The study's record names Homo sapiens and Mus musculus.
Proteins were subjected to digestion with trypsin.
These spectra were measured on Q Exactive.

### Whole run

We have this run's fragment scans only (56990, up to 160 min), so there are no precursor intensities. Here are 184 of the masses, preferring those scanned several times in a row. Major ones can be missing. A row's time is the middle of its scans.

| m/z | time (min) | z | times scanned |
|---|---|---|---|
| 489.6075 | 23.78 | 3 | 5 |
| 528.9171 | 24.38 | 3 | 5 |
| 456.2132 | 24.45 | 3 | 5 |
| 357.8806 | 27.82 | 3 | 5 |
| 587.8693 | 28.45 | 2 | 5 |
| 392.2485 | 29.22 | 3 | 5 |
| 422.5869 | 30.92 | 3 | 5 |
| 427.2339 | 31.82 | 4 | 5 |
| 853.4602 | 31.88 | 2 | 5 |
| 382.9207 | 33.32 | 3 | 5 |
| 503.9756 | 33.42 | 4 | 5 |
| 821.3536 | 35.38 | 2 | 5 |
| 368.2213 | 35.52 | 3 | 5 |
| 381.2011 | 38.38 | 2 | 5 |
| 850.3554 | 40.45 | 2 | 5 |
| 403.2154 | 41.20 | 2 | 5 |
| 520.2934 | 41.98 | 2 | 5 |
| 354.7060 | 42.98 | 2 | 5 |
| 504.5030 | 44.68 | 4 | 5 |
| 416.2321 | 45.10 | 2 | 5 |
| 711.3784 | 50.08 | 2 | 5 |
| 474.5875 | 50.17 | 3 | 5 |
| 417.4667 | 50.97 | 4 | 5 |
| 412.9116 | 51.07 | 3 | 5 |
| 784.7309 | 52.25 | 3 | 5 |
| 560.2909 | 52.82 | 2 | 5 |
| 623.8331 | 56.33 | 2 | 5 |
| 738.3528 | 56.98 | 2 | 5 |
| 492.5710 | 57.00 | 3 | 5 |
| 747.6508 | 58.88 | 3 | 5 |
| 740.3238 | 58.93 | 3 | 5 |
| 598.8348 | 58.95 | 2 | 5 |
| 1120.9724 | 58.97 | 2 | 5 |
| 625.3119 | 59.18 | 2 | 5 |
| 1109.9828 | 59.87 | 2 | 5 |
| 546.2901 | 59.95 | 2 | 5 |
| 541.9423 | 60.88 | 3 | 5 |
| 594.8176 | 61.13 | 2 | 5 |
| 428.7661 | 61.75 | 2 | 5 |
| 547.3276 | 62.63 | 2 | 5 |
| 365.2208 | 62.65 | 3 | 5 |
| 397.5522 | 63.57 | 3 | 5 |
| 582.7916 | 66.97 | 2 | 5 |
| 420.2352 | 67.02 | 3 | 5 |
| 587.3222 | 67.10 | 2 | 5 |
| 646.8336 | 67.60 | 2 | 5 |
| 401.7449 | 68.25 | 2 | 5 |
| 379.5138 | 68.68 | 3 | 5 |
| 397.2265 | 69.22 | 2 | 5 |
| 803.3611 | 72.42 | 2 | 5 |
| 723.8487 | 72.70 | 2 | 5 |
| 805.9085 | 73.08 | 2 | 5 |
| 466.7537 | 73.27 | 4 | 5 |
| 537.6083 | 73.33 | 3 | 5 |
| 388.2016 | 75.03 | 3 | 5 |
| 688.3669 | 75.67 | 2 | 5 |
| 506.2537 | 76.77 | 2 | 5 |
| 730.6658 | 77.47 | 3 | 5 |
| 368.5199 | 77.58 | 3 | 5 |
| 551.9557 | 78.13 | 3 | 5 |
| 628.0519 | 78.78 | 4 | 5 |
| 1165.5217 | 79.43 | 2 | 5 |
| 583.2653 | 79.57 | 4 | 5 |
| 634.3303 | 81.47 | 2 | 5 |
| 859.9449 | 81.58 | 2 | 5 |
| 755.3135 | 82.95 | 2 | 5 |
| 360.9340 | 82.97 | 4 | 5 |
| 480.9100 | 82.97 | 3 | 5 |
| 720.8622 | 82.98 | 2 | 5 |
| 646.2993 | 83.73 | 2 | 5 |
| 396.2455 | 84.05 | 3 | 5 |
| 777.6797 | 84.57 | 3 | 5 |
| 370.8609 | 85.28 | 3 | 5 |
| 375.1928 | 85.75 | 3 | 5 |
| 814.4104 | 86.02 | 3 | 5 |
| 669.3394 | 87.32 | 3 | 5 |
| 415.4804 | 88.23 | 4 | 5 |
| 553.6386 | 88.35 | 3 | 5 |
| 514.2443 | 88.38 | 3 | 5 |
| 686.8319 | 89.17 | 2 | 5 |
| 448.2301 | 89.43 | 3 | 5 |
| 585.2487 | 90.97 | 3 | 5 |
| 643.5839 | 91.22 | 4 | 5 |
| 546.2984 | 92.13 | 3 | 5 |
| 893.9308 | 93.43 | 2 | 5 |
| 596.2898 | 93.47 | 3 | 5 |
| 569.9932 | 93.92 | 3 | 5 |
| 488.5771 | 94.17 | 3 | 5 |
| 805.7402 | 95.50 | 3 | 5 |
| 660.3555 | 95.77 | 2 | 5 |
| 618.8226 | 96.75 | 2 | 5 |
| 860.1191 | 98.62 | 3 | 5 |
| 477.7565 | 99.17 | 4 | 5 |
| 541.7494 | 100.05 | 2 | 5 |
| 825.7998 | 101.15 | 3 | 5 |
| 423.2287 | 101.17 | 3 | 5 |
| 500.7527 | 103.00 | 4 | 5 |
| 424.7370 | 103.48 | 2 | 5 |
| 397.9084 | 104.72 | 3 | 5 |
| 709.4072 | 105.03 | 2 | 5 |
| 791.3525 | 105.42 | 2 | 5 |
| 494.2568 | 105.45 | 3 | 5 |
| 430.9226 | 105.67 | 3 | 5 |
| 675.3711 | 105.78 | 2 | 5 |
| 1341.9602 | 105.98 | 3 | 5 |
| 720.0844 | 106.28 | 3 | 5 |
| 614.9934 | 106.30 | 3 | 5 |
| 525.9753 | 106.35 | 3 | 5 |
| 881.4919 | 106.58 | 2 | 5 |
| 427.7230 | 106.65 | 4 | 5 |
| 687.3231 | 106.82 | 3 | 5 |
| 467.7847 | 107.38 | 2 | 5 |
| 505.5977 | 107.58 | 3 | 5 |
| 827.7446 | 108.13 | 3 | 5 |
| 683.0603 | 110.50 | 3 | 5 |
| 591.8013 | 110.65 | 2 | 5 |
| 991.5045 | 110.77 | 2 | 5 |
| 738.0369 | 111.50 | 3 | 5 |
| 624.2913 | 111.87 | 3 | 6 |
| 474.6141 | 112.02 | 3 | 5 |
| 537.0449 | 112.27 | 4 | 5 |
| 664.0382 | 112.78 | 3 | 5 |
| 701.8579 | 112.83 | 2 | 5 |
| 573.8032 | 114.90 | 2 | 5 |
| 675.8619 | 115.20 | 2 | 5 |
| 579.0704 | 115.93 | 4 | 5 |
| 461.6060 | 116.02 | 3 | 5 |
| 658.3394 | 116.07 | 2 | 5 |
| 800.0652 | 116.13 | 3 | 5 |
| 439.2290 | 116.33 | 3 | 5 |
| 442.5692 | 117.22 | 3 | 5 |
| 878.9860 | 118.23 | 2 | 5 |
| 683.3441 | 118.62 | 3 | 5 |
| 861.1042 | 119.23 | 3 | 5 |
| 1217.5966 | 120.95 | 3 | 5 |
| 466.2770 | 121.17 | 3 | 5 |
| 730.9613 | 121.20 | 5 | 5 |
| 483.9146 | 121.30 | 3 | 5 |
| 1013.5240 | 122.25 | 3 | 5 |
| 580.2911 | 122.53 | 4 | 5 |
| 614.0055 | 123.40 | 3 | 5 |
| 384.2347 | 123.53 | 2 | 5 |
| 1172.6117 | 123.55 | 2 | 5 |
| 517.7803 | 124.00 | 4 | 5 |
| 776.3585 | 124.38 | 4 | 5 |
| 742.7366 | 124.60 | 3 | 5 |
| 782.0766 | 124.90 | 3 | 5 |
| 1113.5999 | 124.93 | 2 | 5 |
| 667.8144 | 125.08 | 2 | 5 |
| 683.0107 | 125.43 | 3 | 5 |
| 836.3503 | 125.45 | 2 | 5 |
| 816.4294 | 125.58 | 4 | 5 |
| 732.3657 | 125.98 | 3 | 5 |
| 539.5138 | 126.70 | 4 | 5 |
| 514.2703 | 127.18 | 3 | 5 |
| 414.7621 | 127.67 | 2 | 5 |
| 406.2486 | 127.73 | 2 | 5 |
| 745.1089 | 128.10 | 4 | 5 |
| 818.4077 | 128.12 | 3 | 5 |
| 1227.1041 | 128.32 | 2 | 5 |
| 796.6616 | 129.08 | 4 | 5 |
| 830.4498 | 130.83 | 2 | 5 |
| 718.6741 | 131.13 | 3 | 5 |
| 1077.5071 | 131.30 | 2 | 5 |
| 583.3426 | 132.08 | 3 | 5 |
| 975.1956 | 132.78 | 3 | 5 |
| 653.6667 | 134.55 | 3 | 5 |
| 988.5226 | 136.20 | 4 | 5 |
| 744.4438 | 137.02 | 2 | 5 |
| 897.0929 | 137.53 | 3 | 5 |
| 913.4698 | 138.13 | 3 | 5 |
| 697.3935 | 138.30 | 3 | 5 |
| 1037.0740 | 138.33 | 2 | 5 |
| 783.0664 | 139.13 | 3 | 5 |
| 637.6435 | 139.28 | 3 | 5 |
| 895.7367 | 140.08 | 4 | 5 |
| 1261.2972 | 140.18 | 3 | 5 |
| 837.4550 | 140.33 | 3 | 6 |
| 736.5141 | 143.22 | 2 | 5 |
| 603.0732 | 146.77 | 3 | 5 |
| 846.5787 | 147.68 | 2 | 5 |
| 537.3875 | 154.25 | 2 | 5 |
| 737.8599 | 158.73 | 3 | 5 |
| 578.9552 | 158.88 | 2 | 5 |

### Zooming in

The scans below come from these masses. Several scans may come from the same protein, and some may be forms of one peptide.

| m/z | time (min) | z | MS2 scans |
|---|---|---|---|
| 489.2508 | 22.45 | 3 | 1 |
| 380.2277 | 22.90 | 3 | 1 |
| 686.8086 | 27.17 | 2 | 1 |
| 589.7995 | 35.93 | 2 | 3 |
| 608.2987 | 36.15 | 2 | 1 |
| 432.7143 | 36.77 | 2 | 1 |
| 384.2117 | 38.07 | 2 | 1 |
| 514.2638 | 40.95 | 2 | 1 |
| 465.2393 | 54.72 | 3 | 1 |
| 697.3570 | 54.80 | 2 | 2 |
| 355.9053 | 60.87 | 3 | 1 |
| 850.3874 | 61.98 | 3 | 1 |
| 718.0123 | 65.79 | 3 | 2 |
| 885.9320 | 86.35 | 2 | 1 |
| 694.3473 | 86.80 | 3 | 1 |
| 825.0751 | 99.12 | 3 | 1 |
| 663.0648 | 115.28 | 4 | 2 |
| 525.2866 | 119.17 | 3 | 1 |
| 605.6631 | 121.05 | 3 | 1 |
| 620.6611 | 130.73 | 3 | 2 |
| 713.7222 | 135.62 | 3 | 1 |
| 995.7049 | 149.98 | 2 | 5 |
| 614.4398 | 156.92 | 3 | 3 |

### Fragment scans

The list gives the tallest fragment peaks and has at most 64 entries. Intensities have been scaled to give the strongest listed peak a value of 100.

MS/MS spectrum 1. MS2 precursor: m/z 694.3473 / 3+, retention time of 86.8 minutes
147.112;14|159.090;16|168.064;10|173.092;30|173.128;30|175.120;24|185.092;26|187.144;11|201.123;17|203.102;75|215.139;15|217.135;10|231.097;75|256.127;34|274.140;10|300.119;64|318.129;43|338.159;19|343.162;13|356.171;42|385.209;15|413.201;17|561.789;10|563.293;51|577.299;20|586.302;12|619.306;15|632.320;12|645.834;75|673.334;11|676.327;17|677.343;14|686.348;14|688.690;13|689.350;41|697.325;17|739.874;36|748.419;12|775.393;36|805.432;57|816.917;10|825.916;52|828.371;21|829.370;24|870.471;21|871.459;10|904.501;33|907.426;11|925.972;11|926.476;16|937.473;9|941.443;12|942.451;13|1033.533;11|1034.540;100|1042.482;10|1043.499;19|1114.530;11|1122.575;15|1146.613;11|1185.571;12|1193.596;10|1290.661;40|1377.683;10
Best hit: TESITATSPASMVGGKPGSFR
Probability correct: 99%
Source protein: Insulin receptor substrate 1 (IRS1, P35568)
Identified fragments:
645.834 → y13++
203.102 → a2
231.097 → b2
300.119 → b3-H2O
805.432 → y8
825.916 → y17++
563.293 → y5
318.129 → b3
689.350 → y14++
1290.661 → y13
739.874 → y15++
775.393 → y16++
256.127 → SPA internal
904.501 → y9
173.092 → TA internal
173.128 → SI-CO internal
185.092 → SP internal
175.120 → y1
201.123 → SI internal
413.201 → b4-H2O
926.476 → y19++ M+1
1122.575 → y11
215.139 → IT internal
343.162 → SPAS internal
925.972 → y19++
187.144 → IT-CO internal
274.140 → TAT internal
1377.683 → y14
561.789 → y11++
816.917 → y17-H2O++

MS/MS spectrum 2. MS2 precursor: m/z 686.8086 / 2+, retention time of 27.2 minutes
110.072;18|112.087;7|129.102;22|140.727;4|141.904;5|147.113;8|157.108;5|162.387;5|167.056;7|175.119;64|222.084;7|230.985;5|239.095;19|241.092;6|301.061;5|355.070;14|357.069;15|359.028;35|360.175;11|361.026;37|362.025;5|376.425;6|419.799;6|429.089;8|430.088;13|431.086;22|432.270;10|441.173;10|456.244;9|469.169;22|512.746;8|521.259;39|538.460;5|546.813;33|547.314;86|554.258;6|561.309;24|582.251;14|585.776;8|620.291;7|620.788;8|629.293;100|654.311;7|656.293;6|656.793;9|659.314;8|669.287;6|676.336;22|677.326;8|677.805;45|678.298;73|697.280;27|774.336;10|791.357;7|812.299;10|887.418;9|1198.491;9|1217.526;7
Best hit: DSEHIDDETRR
Probability correct: 99%
Source protein: Epiplakin (EPPK1, P58107)
Identified fragments:
629.293 → y10++
678.298 → p-NH3++
175.119 → y1
677.805 → p-H2O++
521.259 → y8++
697.280 → b6
561.309 → y4
676.336 → y5
469.169 → b4
110.072 → imm H
582.251 → b5
812.299 → b7
774.336 → y6-NH3
432.270 → y3
441.173 → a4
1198.491 → b10
887.418 → y7-NH3
659.314 → y5-NH3
620.788 → y10-NH3++
512.746 → y8-NH3++
585.776 → y9++
791.357 → y6
112.087 → imm R-NH3
620.291 → y10-H2O++
669.287 → a6
554.258 → a5
157.108 → y1-H2O

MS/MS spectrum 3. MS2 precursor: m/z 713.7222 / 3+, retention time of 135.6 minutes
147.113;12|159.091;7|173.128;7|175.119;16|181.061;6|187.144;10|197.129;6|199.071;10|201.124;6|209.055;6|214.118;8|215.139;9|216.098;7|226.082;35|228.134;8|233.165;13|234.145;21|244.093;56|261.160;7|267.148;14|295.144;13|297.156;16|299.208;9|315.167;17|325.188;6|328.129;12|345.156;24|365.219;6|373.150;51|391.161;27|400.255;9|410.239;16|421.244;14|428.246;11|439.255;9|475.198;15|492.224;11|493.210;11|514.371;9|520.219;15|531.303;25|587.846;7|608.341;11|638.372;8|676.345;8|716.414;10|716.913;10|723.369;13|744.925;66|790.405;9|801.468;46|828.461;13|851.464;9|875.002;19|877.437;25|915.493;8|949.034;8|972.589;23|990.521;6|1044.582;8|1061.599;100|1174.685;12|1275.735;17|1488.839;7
Best hit: ENFFLGGVTLPLKDFNLSK
Probability correct: 99%
Source protein: Phosphatidylinositol 4-phosphate 3-kinase C2 domain-containing subunit alpha (PIK3C2A, O00443)
Identified fragments:
1061.599 → y9
744.925 → y14++
244.093 → b2
373.150 → b3-H2O
801.468 → y15++
226.082 → b2-H2O
391.161 → b3
531.303 → y9++
234.145 → y2
875.002 → y16++
315.167 → NLS internal
1275.735 → y11
297.156 → NLS-H2O internal
520.219 → b4-H2O
267.148 → FF-CO internal
723.369 → y6
295.144 → FF internal
233.165 → FL-CO internal
147.113 → y1
1174.685 → y10
608.341 → y5
187.144 → TL-CO internal
716.913 → y13++ M+1
716.414 → y13++
851.464 → y7
215.139 → TL internal
228.134 → NL internal
214.118 → GGV internal
1044.582 → y9-NH3
638.372 → y11++
587.846 → y10++
216.098 → a2
1488.839 → y14
261.160 → FL internal
173.128 → VT-CO internal
201.124 → VT internal
197.129 → TL-H2O internal

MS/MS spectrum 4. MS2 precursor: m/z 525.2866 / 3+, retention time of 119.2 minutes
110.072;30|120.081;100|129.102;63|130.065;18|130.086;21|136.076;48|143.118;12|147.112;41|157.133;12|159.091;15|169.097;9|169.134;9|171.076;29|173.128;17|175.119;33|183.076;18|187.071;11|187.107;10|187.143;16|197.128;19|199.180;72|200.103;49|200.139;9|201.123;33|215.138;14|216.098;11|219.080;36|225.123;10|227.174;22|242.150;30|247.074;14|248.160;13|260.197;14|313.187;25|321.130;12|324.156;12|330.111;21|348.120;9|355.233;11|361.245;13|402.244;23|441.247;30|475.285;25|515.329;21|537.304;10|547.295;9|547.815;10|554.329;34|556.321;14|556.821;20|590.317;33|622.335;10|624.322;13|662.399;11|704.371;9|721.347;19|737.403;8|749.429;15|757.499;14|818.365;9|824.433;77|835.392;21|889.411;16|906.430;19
Best hit: unidentified

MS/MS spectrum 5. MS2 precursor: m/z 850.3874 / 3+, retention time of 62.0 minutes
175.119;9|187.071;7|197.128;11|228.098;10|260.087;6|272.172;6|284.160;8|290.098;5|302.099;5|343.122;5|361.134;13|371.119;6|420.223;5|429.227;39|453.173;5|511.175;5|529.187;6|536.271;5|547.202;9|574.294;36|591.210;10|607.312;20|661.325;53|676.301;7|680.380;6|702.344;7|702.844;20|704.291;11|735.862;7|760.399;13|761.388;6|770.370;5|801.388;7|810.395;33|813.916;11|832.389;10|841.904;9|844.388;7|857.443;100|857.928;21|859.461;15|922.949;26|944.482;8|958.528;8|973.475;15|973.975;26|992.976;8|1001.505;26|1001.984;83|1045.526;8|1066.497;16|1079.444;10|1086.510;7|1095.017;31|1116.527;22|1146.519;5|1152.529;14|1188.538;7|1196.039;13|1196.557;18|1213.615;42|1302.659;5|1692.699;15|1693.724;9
Best hit: ASSDGEGTMSRPASVDGSPVSPSTNR
Probability correct: 99%
Source protein: Insulin receptor substrate 1 (IRS1, P35568)
Identified fragments:
857.443 → y8
1001.984 → y20++
661.325 → y6
429.227 → y8++
574.294 → y5
1095.017 → y22++
1001.505 → y10
922.949 → y18++
973.975 → y19++ M+1
1116.527 → y11
1066.497 → y21++
973.475 → y19++
1692.699 → b18
1152.529 → y23++
760.399 → y7
1196.039 → y24++
361.134 → b4
197.128 → PV internal
813.916 → y16++
1079.444 → b11
228.098 → b3-H2O
175.119 → y1
547.202 → b6
284.160 → SPV internal
992.976 → y20-H2O++
944.482 → y9
844.388 → p-H2O+++
1086.510 → y22-NH3++
187.071 → GE internal
735.862 → y15++
529.187 → b6-H2O
260.087 → SDG internal
302.099 → DGE internal
420.223 → y8-H2O++
290.098 → SSD internal
343.122 → b4-H2O

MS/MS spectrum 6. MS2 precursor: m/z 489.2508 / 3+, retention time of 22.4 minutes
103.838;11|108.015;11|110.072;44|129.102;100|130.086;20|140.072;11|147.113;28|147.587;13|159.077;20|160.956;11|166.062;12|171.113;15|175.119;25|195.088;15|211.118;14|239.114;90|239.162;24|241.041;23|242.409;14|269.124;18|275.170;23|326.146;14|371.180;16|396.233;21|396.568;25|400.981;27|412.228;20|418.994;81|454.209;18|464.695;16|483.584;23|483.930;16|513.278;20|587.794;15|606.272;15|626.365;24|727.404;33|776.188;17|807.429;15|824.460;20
Best hit: THSAGTSPTITHQK
Probability correct: 99%
Source protein: Insulin receptor substrate 1 (IRS1, P35568)
Identified fragments:
129.102 → y1-H2O
239.114 → b2
110.072 → imm H
727.404 → y6
147.113 → y1
626.365 → y5
275.170 → y2
483.584 → p-NH3+++
412.228 → y3
159.077 → SA internal
824.460 → y7
513.278 → y4
130.086 → y1-NH3
269.124 → b6-H2O++
454.209 → b5
807.429 → y7-NH3
326.146 → b3
211.118 → a2

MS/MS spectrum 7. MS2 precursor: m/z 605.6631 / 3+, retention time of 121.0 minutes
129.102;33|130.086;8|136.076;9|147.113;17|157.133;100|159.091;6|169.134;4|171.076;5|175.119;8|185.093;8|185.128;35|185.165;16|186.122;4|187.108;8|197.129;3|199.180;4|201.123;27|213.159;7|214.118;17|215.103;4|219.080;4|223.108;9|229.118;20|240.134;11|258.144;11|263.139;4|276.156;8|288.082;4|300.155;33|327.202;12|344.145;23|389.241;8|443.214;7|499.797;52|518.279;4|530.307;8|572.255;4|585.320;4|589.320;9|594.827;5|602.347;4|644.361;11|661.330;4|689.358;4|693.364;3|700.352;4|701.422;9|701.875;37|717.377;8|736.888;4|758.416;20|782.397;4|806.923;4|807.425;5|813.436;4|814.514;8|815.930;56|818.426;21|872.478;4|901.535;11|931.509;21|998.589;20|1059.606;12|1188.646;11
Best hit: ALDIDVEKLTQAELEK
Probability correct: 99%
Source protein: Phosphatidylinositol 4-phosphate 3-kinase C2 domain-containing subunit alpha (PIK3C2A, O00443)
Identified fragments:
157.133 → a2
815.930 → y14++
701.875 → y12++
185.128 → b2
129.102 → y1-H2O
300.155 → b3
201.123 → LD-CO internal
344.145 → DID internal
818.426 → y7
931.509 → y8
229.118 → LD internal
758.416 → y13++
147.113 → y1
1059.606 → y9
1188.646 → y10
644.361 → y11++
258.144 → y2-H2O
589.320 → y5
389.241 → y3
530.307 → y9++
187.108 → DV-CO internal
717.377 → y6
130.086 → y1-NH3
276.156 → y2
443.214 → DIDV internal
594.827 → y10++
807.425 → y14-H2O++ M+1
215.103 → DV internal
518.279 → y4
806.923 → y14-H2O++
872.478 → y15++
700.352 → y6-NH3
693.364 → y12-NH3++
Probably mixed in: VLPSIVNEVLK (2+, m/z 605.87): b2 213.159, y5 602.347, y6 701.422, y8 901.535, y9 998.589

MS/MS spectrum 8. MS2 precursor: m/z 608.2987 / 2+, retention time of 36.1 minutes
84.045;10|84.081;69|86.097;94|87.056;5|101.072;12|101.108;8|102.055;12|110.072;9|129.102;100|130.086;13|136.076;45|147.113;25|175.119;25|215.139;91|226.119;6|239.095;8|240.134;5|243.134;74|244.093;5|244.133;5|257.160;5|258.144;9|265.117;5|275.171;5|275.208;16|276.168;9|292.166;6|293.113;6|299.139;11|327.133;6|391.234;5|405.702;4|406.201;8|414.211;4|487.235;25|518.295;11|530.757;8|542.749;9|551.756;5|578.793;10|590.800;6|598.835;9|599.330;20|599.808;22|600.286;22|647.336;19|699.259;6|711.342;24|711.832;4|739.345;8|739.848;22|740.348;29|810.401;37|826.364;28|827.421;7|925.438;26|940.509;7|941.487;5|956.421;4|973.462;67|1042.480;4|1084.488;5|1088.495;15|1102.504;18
Best hit: LEYYENEKK
Probability correct: 99%
Source protein: Insulin receptor substrate 1 (IRS1, P35568)
Identified fragments:
129.102 → y1-H2O
86.097 → imm L/I
215.139 → a2
243.134 → b2
84.081 → imm K-NH3
973.462 → y7
136.076 → imm Y
810.401 → y6
487.235 → y7++
147.113 → y1
647.336 → y5
1102.504 → y8
275.208 → y2
130.086 → y1-NH3
102.055 → imm E
299.139 → YY-CO internal
518.295 → y4
84.045 → imm E-H2O
258.144 → EK internal
542.749 → y8-H2O++
101.108 → imm K
406.201 → b3
293.113 → EY internal
327.133 → YY internal
1084.488 → y8-H2O
240.134 → EK-H2O internal
551.756 → y8++
87.056 → imm N
265.117 → EY-CO internal
244.093 → EN internal
405.702 → y6++

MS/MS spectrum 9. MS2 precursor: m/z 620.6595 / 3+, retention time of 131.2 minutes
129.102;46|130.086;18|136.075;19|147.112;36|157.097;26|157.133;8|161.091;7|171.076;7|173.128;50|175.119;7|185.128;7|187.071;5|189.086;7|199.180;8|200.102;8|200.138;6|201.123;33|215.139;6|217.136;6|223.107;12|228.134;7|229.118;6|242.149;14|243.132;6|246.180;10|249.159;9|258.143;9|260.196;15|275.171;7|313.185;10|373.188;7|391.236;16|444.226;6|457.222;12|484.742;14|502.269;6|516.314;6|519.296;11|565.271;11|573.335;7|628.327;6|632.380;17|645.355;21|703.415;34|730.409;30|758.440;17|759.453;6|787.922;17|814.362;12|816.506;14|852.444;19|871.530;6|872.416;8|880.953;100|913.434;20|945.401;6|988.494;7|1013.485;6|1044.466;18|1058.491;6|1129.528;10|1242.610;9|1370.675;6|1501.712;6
Best hit: VGEDLRQDMLALQMIK
Probability correct: 99%
Source protein: Phosphatidylinositol 4-phosphate 3-kinase C2 domain-containing subunit alpha (PIK3C2A, O00443)
Identified fragments:
880.953 → y15++
129.102 → a2
147.112 → y1
703.415 → y6
201.123 → DL-CO internal
730.409 → y12++
157.097 → b2
913.434 → b8
852.444 → y14++
1044.466 → b9
130.086 → y1-NH3
787.922 → y13++
632.380 → y5
391.236 → y3
260.196 → y2
242.149 → LQ internal
816.506 → y7
457.222 → b8++
519.296 → y4
313.185 → ALQ internal
258.143 → a3
157.133 → LA-CO internal
373.188 → LQM internal
185.128 → LA internal
502.269 → y4-NH3
229.118 → DL internal
444.226 → ALQM internal
187.071 → GE internal

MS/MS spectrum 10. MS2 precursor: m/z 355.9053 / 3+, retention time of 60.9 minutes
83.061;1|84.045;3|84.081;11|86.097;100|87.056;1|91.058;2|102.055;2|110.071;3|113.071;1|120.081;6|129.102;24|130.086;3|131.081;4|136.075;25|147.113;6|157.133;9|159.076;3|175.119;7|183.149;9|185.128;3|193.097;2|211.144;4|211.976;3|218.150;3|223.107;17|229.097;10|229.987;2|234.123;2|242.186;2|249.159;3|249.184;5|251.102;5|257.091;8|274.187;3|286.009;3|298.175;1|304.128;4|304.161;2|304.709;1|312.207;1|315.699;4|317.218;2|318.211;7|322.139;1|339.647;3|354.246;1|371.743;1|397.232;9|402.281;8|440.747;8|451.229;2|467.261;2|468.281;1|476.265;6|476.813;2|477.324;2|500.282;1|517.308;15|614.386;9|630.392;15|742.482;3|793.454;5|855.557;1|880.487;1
Best hit: LPLKPSLVAK
Probability correct: 99%
Source protein: Phosphatidylinositol 4-phosphate 3-kinase C2 domain-containing subunit alpha (PIK3C2A, O00443)
Identified fragments:
86.097 → imm L/I
129.102 → y1-H2O
84.081 → imm K-NH3
614.386 → y6
183.149 → a2
318.211 → y9+++
147.113 → y1
211.144 → b2
130.086 → y1-NH3
742.482 → y7
218.150 → y2
476.813 → y9++
317.218 → y3
298.175 → PSL internal
855.557 → y8
468.281 → PSLVA internal
371.743 → y7++
Probably mixed in: LASYLDKVR (3+, m/z 355.54): y1 175.119, b2 185.128, y2 274.187, y3 402.281, y4 517.308, y5 630.392, y6 793.454, y7 880.487

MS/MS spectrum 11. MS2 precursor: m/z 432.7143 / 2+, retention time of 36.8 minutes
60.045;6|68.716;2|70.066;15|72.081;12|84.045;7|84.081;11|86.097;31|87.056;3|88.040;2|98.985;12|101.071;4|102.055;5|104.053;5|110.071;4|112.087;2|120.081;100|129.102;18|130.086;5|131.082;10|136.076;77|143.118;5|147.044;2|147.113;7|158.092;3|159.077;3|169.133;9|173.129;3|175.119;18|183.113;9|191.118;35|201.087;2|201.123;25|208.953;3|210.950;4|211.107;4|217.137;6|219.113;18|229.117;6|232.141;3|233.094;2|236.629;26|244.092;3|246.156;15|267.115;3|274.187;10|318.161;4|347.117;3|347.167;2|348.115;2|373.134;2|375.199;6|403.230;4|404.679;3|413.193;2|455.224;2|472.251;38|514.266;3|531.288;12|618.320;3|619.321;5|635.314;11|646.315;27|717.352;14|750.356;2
Best hit: FADQEVR
Probability correct: 99%
Source protein: Phosphatidylinositol 4-phosphate 3-kinase C2 domain-containing subunit alpha (PIK3C2A, O00443)
Identified fragments:
120.081 → imm F
191.118 → a2
646.315 → y5
219.113 → b2
175.119 → y1
717.352 → y6
531.288 → y4
72.081 → imm V
274.187 → y2
84.045 → imm E-H2O
102.055 → imm E
101.071 → imm Q
403.230 → y3
514.266 → y4-NH3
158.092 → y1-NH3
373.134 → DQE internal
88.040 → imm D
112.087 → imm R-NH3

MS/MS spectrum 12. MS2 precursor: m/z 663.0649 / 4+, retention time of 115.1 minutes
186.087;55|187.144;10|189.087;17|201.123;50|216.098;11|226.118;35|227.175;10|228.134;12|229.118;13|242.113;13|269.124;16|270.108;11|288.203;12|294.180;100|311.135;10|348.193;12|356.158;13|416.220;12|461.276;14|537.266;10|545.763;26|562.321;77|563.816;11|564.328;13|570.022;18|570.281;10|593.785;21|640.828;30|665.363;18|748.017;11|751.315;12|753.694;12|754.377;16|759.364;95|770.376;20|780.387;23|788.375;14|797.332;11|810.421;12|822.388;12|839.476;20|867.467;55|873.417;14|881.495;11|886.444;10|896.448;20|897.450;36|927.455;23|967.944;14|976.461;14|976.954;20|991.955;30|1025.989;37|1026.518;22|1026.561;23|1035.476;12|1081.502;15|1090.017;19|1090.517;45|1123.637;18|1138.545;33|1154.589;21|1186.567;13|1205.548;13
Best hit: NATSPQVQRPSFMDYFDKQDFK
Probability correct: 99%
Source protein: Serine/threonine-protein kinase 3 (STK3, Q13188)
Identified fragments:
294.180 → y2
759.364 → y18+++
186.087 → b2
1090.517 → y8
1025.989 → y16++
226.118 → PQ internal
1138.545 → y18++
545.763 → y8++
780.387 → y6
927.455 → y7
976.954 → y15++ M+1
1090.017 → y17++
665.363 → y5
189.087 → TS internal
269.124 → b3-H2O
1081.502 → y17-NH3++
788.375 → y19+++
976.461 → y15++
967.944 → y15-NH3++
1205.548 → y9
356.158 → b4-H2O
228.134 → QV internal
270.108 → b3-NH3
537.266 → y4

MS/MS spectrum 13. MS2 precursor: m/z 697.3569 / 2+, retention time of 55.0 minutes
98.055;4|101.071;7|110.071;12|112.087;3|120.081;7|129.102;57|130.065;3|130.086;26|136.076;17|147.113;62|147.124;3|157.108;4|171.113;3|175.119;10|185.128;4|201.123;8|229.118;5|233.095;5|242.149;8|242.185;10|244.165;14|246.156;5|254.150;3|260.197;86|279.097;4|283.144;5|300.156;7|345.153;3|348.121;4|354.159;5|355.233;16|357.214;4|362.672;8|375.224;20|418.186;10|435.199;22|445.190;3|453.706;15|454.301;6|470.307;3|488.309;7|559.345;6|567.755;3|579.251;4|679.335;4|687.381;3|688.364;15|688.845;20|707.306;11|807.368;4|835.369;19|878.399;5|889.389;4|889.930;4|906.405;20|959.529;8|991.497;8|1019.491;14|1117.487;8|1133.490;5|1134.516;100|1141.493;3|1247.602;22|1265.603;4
Best hit: RYDGSQQALDLK
Probability correct: 99%
Source protein: Nuclear RNA export factor 1 (NXF1, Q9UBU9)
Identified fragments:
1134.516 → b10
260.197 → y2
147.113 → y1
129.102 → y1-H2O
130.086 → y1-NH3
1247.602 → b11
435.199 → b3
906.405 → b8
375.224 → y3
688.845 → p-NH3++
835.369 → b7
136.076 → imm Y
453.706 → b8++
1019.491 → b9
707.306 → b6
418.186 → b7++
242.185 → y2-H2O
991.497 → a9
201.123 → LD-CO internal
1117.487 → b10-NH3
488.309 → y4
101.071 → imm Q
300.156 → ALD internal
559.345 → y5
229.118 → LD internal
354.159 → b6++
185.128 → AL internal
579.251 → b5
279.097 → YD internal
357.214 → y3-H2O
807.368 → a7
112.087 → imm R-NH3
345.153 → b6-H2O++
445.190 → b8-NH3++

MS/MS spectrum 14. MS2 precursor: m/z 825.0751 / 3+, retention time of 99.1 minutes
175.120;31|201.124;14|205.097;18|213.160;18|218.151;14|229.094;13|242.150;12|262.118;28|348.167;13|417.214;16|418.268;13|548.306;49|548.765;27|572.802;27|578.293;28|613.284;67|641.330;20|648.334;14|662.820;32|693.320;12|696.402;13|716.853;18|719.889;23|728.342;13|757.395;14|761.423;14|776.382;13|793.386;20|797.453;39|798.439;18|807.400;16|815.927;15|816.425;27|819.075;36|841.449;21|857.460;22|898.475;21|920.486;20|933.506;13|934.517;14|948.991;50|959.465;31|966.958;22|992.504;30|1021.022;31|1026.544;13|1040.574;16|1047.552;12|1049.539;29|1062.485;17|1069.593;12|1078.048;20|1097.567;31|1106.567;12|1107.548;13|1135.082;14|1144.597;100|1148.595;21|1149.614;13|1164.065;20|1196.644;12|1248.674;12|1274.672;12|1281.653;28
Best hit: FGGGGGGSGGTSSLIHPGALLDSQSTR
Probability correct: 99%
Source protein: Meiosis regulator and mRNA stability factor 1 (MARF1, Q9Y4F3)
Identified fragments:
1144.597 → y11
948.991 → y19++
819.075 → p-H2O+++
1097.567 → y24-H2O++
1021.022 → y21++
175.120 → y1
992.504 → y20++
1049.539 → y22++
262.118 → b3
578.293 → y5
1281.653 → y12
572.802 → y11++
841.449 → y16++
641.330 → y12++
920.486 → y18++
1078.048 → y23++
205.097 → b2
1135.082 → y25++
201.124 → SL internal
229.094 → GGGG internal
1047.552 → y10
1106.567 → y24++
242.150 → GAL internal
693.320 → y6

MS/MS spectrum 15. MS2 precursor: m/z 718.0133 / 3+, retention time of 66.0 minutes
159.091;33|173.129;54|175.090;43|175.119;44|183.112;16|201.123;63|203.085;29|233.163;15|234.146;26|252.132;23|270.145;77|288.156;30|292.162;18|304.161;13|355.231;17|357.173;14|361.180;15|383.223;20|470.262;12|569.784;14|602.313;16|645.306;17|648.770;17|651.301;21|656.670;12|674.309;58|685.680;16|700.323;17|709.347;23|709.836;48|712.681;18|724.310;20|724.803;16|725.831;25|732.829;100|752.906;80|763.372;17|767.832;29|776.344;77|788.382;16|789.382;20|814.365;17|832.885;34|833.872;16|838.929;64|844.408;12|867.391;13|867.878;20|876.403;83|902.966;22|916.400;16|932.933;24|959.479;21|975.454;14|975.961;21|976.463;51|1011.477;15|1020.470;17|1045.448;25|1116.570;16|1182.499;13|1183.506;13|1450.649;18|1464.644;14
Best hit: LSSLSLSPANHENQPSEGER
Probability correct: 99%
Source protein: Meiosis regulator and mRNA stability factor 1 (MARF1, Q9Y4F3)
Identified fragments:
732.829 → y13++
876.403 → y16++
270.145 → b3-H2O
776.344 → y14++
201.123 → b2
674.309 → y6
173.129 → a2
976.463 → y18++
175.119 → y1
832.885 → y15++
288.156 → b3
767.832 → y14-NH3++
1045.448 → y9
932.933 → y17++
383.223 → b4-H2O
724.310 → y13-NH3++
867.878 → y16-NH3++
648.770 → y11++
916.400 → y8
183.112 → b2-H2O
788.382 → b15++
1011.477 → y19-NH3++
361.180 → y3
1464.644 → y13
304.161 → y2
867.391 → y16-H2O++
1183.506 → y10 M+1
1182.499 → y10
470.262 → b5-H2O

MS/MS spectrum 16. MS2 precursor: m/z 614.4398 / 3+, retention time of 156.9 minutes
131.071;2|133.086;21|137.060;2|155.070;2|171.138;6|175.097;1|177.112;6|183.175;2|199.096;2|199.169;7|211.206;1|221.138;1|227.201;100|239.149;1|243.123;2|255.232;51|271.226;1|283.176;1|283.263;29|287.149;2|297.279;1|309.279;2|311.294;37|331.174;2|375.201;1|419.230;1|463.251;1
Best hit: no peptide assigned

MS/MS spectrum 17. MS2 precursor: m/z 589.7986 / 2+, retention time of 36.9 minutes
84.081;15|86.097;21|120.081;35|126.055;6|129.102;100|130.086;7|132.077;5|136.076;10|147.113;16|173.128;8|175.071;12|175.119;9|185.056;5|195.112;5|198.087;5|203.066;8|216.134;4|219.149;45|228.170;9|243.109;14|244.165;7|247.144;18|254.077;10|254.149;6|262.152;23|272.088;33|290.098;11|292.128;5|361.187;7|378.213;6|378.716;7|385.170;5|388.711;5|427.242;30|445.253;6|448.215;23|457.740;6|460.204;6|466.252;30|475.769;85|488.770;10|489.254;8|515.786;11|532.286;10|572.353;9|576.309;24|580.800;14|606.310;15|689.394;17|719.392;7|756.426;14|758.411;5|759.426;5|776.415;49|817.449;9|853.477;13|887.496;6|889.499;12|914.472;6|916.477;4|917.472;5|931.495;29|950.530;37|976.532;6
Best hit: DSSLGLSKEDK
Probability correct: 99%
Source protein: Phosphatidylinositol 4-phosphate 3-kinase C2 domain-containing subunit alpha (PIK3C2A, O00443)
Identified fragments:
129.102 → y1-H2O
776.415 → y7
272.088 → b3-H2O
86.097 → imm L/I
147.113 → y1
606.310 → y5
84.081 → imm K-NH3
175.071 → a2
889.499 → y8
290.098 → b3
488.770 → y9++
532.286 → y10++
203.066 → b2
719.392 → y6
130.086 → y1-NH3
976.532 → y9
445.253 → y8++
460.204 → b5
388.711 → y7++
185.056 → b2-H2O
385.170 → b4-H2O
758.411 → y7-H2O
Probably mixed in: FVNQLKGESR (2+, m/z 589.32): y1 175.119, b2 247.144, y2 262.152, b3 361.187, y4 448.215, y5 576.309, y6 689.394, y7 817.449, y8 931.495

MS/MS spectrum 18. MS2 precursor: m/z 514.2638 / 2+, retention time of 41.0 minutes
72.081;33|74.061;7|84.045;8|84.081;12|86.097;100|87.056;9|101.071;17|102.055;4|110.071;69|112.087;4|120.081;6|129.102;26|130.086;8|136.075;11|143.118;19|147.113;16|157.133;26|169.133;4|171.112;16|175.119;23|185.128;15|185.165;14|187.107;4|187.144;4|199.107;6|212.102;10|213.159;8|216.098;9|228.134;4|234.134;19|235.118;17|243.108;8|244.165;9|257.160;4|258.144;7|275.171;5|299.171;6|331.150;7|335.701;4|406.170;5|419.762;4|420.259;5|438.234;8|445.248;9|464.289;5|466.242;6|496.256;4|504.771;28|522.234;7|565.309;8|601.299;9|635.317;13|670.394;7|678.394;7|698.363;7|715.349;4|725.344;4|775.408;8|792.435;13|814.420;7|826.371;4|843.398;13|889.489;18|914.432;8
Best hit: LANQYYQK
Probability correct: 99%
Source protein: Eukaryotic elongation factor 2 kinase (EEF2K, O00418)
Identified fragments:
86.097 → imm L/I
129.102 → y1-H2O
157.133 → a2
101.071 → imm Q
147.113 → y1
185.128 → b2
843.398 → y6
84.081 → imm K-NH3
136.075 → imm Y
601.299 → y4
87.056 → imm N
84.045 → imm Q-NH3
130.086 → y1-NH3
914.432 → y7
438.234 → y3
258.144 → y2-NH3
299.171 → b3
275.171 → y2
406.170 → NQY internal
826.371 → y6-NH3
257.160 → y2-H2O
Probably mixed in: HPNIVQYR (2+, m/z 513.78): y1 175.119, b2 235.118, y3 466.242, y4 565.309, y5 678.394, y6 792.435, y7 889.489

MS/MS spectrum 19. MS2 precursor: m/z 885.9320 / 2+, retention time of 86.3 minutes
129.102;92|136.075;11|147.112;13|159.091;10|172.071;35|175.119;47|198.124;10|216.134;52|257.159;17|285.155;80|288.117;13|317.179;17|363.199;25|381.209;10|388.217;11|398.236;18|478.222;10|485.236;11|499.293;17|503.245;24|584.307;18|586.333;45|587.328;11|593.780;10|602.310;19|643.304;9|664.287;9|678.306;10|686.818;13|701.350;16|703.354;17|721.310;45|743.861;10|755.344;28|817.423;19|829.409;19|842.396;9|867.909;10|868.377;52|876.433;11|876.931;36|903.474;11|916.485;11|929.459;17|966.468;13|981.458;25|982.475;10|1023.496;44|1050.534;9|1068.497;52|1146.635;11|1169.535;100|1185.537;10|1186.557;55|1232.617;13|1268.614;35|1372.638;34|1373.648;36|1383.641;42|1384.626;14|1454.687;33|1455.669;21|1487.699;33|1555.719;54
Best hit: SKTADVTSLFGGEDTSR
Probability correct: 99%
Source protein: Phosphatidylinositol 4-phosphate 3-kinase C2 domain-containing subunit alpha (PIK3C2A, O00443)
Identified fragments:
1169.535 → y11
1555.719 → y15
216.134 → b2
868.377 → y8
1068.497 → y10
175.119 → y1
721.310 → y7
1383.641 → y13
876.931 → p-H2O++
1268.614 → y12
1454.687 → y14
755.344 → b15++
981.458 → y9
363.199 → y3
503.245 → b5
602.310 → b6
584.307 → b6-H2O
703.354 → b7
317.179 → b3
288.117 → TAD internal
485.236 → b5-H2O
388.217 → b4
903.474 → b9
478.222 → y4
198.124 → b2-H2O
1050.534 → b10
664.287 → y6

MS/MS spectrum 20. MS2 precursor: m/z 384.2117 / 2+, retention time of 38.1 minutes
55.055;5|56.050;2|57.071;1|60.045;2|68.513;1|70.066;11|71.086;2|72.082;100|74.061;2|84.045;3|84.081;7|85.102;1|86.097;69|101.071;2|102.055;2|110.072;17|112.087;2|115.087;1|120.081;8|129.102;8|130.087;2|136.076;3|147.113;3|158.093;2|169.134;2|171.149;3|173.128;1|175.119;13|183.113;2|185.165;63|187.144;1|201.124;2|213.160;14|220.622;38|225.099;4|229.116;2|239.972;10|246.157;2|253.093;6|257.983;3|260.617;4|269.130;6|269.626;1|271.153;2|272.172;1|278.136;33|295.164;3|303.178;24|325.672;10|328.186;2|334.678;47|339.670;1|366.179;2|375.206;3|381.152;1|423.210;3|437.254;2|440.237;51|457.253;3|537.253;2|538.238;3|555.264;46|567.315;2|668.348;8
Best hit: VIDHGAR
Probability correct: 75%
Identified fragments:
72.082 → imm V
86.097 → imm L/I
185.165 → a2
440.237 → y4
334.678 → y6++
555.264 → y5
220.622 → y4++
278.136 → y5++
303.178 → y3
110.072 → imm H
213.160 → b2
175.119 → y1
325.672 → y6-H2O++
668.348 → y6
269.130 → y5-H2O++
253.093 → DH internal
225.099 → DH-CO internal
423.210 → y4-NH3
375.206 → p-H2O++
538.238 → y5-NH3
328.186 → b3
201.124 → ID-CO internal
112.087 → imm R-NH3
246.157 → y2
537.253 → y5-H2O
229.116 → ID internal
158.093 → y1-NH3
366.179 → IDH internal
269.626 → y5-NH3++
381.152 → DHGA internal

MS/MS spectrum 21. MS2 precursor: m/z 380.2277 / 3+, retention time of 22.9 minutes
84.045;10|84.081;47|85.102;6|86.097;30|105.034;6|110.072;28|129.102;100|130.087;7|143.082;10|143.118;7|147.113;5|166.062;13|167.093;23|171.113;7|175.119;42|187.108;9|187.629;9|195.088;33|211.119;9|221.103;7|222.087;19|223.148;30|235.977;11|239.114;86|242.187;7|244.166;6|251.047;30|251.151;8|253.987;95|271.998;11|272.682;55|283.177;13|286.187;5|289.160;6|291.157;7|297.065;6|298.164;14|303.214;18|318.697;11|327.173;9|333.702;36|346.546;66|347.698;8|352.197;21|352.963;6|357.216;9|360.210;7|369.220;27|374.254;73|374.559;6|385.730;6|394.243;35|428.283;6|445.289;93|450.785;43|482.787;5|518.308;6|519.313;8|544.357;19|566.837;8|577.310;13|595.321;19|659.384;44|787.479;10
Best hit: THIKDVAAKR
Probability correct: 99%
Source protein: Phosphatidylinositol 4-phosphate 3-kinase C2 domain-containing subunit alpha (PIK3C2A, O00443)
Identified fragments:
445.289 → y4
239.114 → b2
374.254 → y3
346.546 → y9+++
272.682 → y5++
84.081 → imm K-NH3
659.384 → y6
450.785 → y8++
175.119 → y1
394.243 → y7++
86.097 → imm L/I
223.148 → y4++
110.072 → imm H
352.197 → b3
544.357 → y5
595.321 → b5
303.214 → y2
298.164 → b5++
577.310 → b5-H2O
143.082 → AA internal
787.479 → y7
187.629 → y3++
211.119 → a2
357.216 → IKD internal
519.313 → y9++
347.698 → b6++
251.151 → HI internal
242.187 → IK internal
171.113 → VA internal
221.103 → b2-H2O
143.118 → VA-CO internal
385.730 → y7-NH3++
289.160 → b5-H2O++
482.787 → b9++
286.187 → y2-NH3

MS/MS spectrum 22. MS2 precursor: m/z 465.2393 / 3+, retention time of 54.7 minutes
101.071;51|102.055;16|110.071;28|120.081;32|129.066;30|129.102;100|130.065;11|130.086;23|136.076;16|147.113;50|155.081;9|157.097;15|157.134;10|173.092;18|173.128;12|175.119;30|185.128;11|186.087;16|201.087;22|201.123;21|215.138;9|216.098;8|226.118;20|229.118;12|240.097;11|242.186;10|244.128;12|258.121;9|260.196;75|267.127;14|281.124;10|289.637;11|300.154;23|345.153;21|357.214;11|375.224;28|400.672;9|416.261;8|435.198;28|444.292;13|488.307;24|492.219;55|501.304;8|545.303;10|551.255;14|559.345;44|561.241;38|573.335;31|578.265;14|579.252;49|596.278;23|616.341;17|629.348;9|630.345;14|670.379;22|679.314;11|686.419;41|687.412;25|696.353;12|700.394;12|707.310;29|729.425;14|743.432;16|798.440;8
The same neutral mass as scan 13, in a different charge state and at about the same time. Recurring here: scan 13's b3, b5, b6, y1, y2, y3, y4 and y5.
Best hit: RYDGSQQALDLK
Probability correct: 99%
Source protein: Nuclear RNA export factor 1 (NXF1, Q9UBU9)
Identified fragments:
129.102 → y1-H2O
260.196 → y2
492.219 → b4
101.071 → imm Q
147.113 → y1
579.252 → b5
559.345 → y5
561.241 → b5-H2O
707.310 → b6
375.224 → y3
435.198 → b3
488.307 → y4
130.086 → y1-NH3
670.379 → y6-NH3
345.153 → b6-H2O++
136.076 → imm Y
551.255 → a5
679.314 → a6
357.214 → y3-H2O
281.124 → b5-H2O++
242.186 → y2-H2O
798.440 → y7-NH3
Probably mixed in: ADIEISGPK (2+, m/z 465.25): b3 300.154, y5 501.304, y6 630.345, y7 743.432

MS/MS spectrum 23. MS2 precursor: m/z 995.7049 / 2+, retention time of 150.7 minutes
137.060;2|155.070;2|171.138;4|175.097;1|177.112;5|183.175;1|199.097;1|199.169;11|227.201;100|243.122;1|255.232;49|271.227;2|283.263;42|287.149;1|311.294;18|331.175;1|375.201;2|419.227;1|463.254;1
Best hit: no reliable match

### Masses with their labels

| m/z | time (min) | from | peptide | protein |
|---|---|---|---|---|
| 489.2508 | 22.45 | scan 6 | THSAGTSPTITHQK | IRS1 |
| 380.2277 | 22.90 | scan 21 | THIKDVAAKR | PIK3C2A |
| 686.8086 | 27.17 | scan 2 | DSEHIDDETRR | EPPK1 |
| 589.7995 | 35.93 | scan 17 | DSSLGLSKEDK | PIK3C2A |
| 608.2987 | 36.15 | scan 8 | LEYYENEKK | IRS1 |
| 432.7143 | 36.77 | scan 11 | FADQEVR | PIK3C2A |
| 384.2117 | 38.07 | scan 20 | VIDHGAR (uncertain) | - |
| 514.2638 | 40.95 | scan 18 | LANQYYQK | EEF2K |
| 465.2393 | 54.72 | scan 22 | RYDGSQQALDLK | NXF1 |
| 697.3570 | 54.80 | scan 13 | RYDGSQQALDLK | NXF1 |
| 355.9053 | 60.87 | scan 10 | LPLKPSLVAK | PIK3C2A |
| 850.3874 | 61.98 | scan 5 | ASSDGEGTMSRPASVDGSPVSPSTNR | IRS1 |
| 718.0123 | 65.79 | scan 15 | LSSLSLSPANHENQPSEGER | MARF1 |
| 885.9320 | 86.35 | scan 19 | SKTADVTSLFGGEDTSR | PIK3C2A |
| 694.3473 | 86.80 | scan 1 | TESITATSPASMVGGKPGSFR | IRS1 |
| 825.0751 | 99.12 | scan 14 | FGGGGGGSGGTSSLIHPGALLDSQSTR | MARF1 |
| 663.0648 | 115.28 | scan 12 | NATSPQVQRPSFMDYFDKQDFK | STK3 |
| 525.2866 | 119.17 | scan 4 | unlabelled | - |
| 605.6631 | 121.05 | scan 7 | ALDIDVEKLTQAELEK | PIK3C2A |
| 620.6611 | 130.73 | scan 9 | VGEDLRQDMLALQMIK | PIK3C2A |
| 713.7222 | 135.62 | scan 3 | ENFFLGGVTLPLKDFNLSK | PIK3C2A |
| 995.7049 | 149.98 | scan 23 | unlabelled | - |
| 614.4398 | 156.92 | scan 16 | unlabelled | - |

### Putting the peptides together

- Scans 1, 5, 6 and 8: 4 peptides of Insulin receptor substrate 1 (IRS1, P35568). These scans cover residues 44-52, 305-325, 328-353 and 525-538 of its 1242 residues.
- Scans 3, 7, 9, 10, 11, 17, 19 and 21: 8 peptides of Phosphatidylinositol 4-phosphate 3-kinase C2 domain-containing subunit alpha (PIK3C2A, O00443). These scans cover residues 87-102, 612-628, 882-892, 950-956, 1093-1102, 1139-1154, 1494-1503 and 1654-1672 of its 1686 residues.
- Scans 14 and 15: 2 peptides of Meiosis regulator and mRNA stability factor 1 (MARF1, Q9Y4F3). These scans cover residues 116-142 and 1565-1584 of its 1742 residues.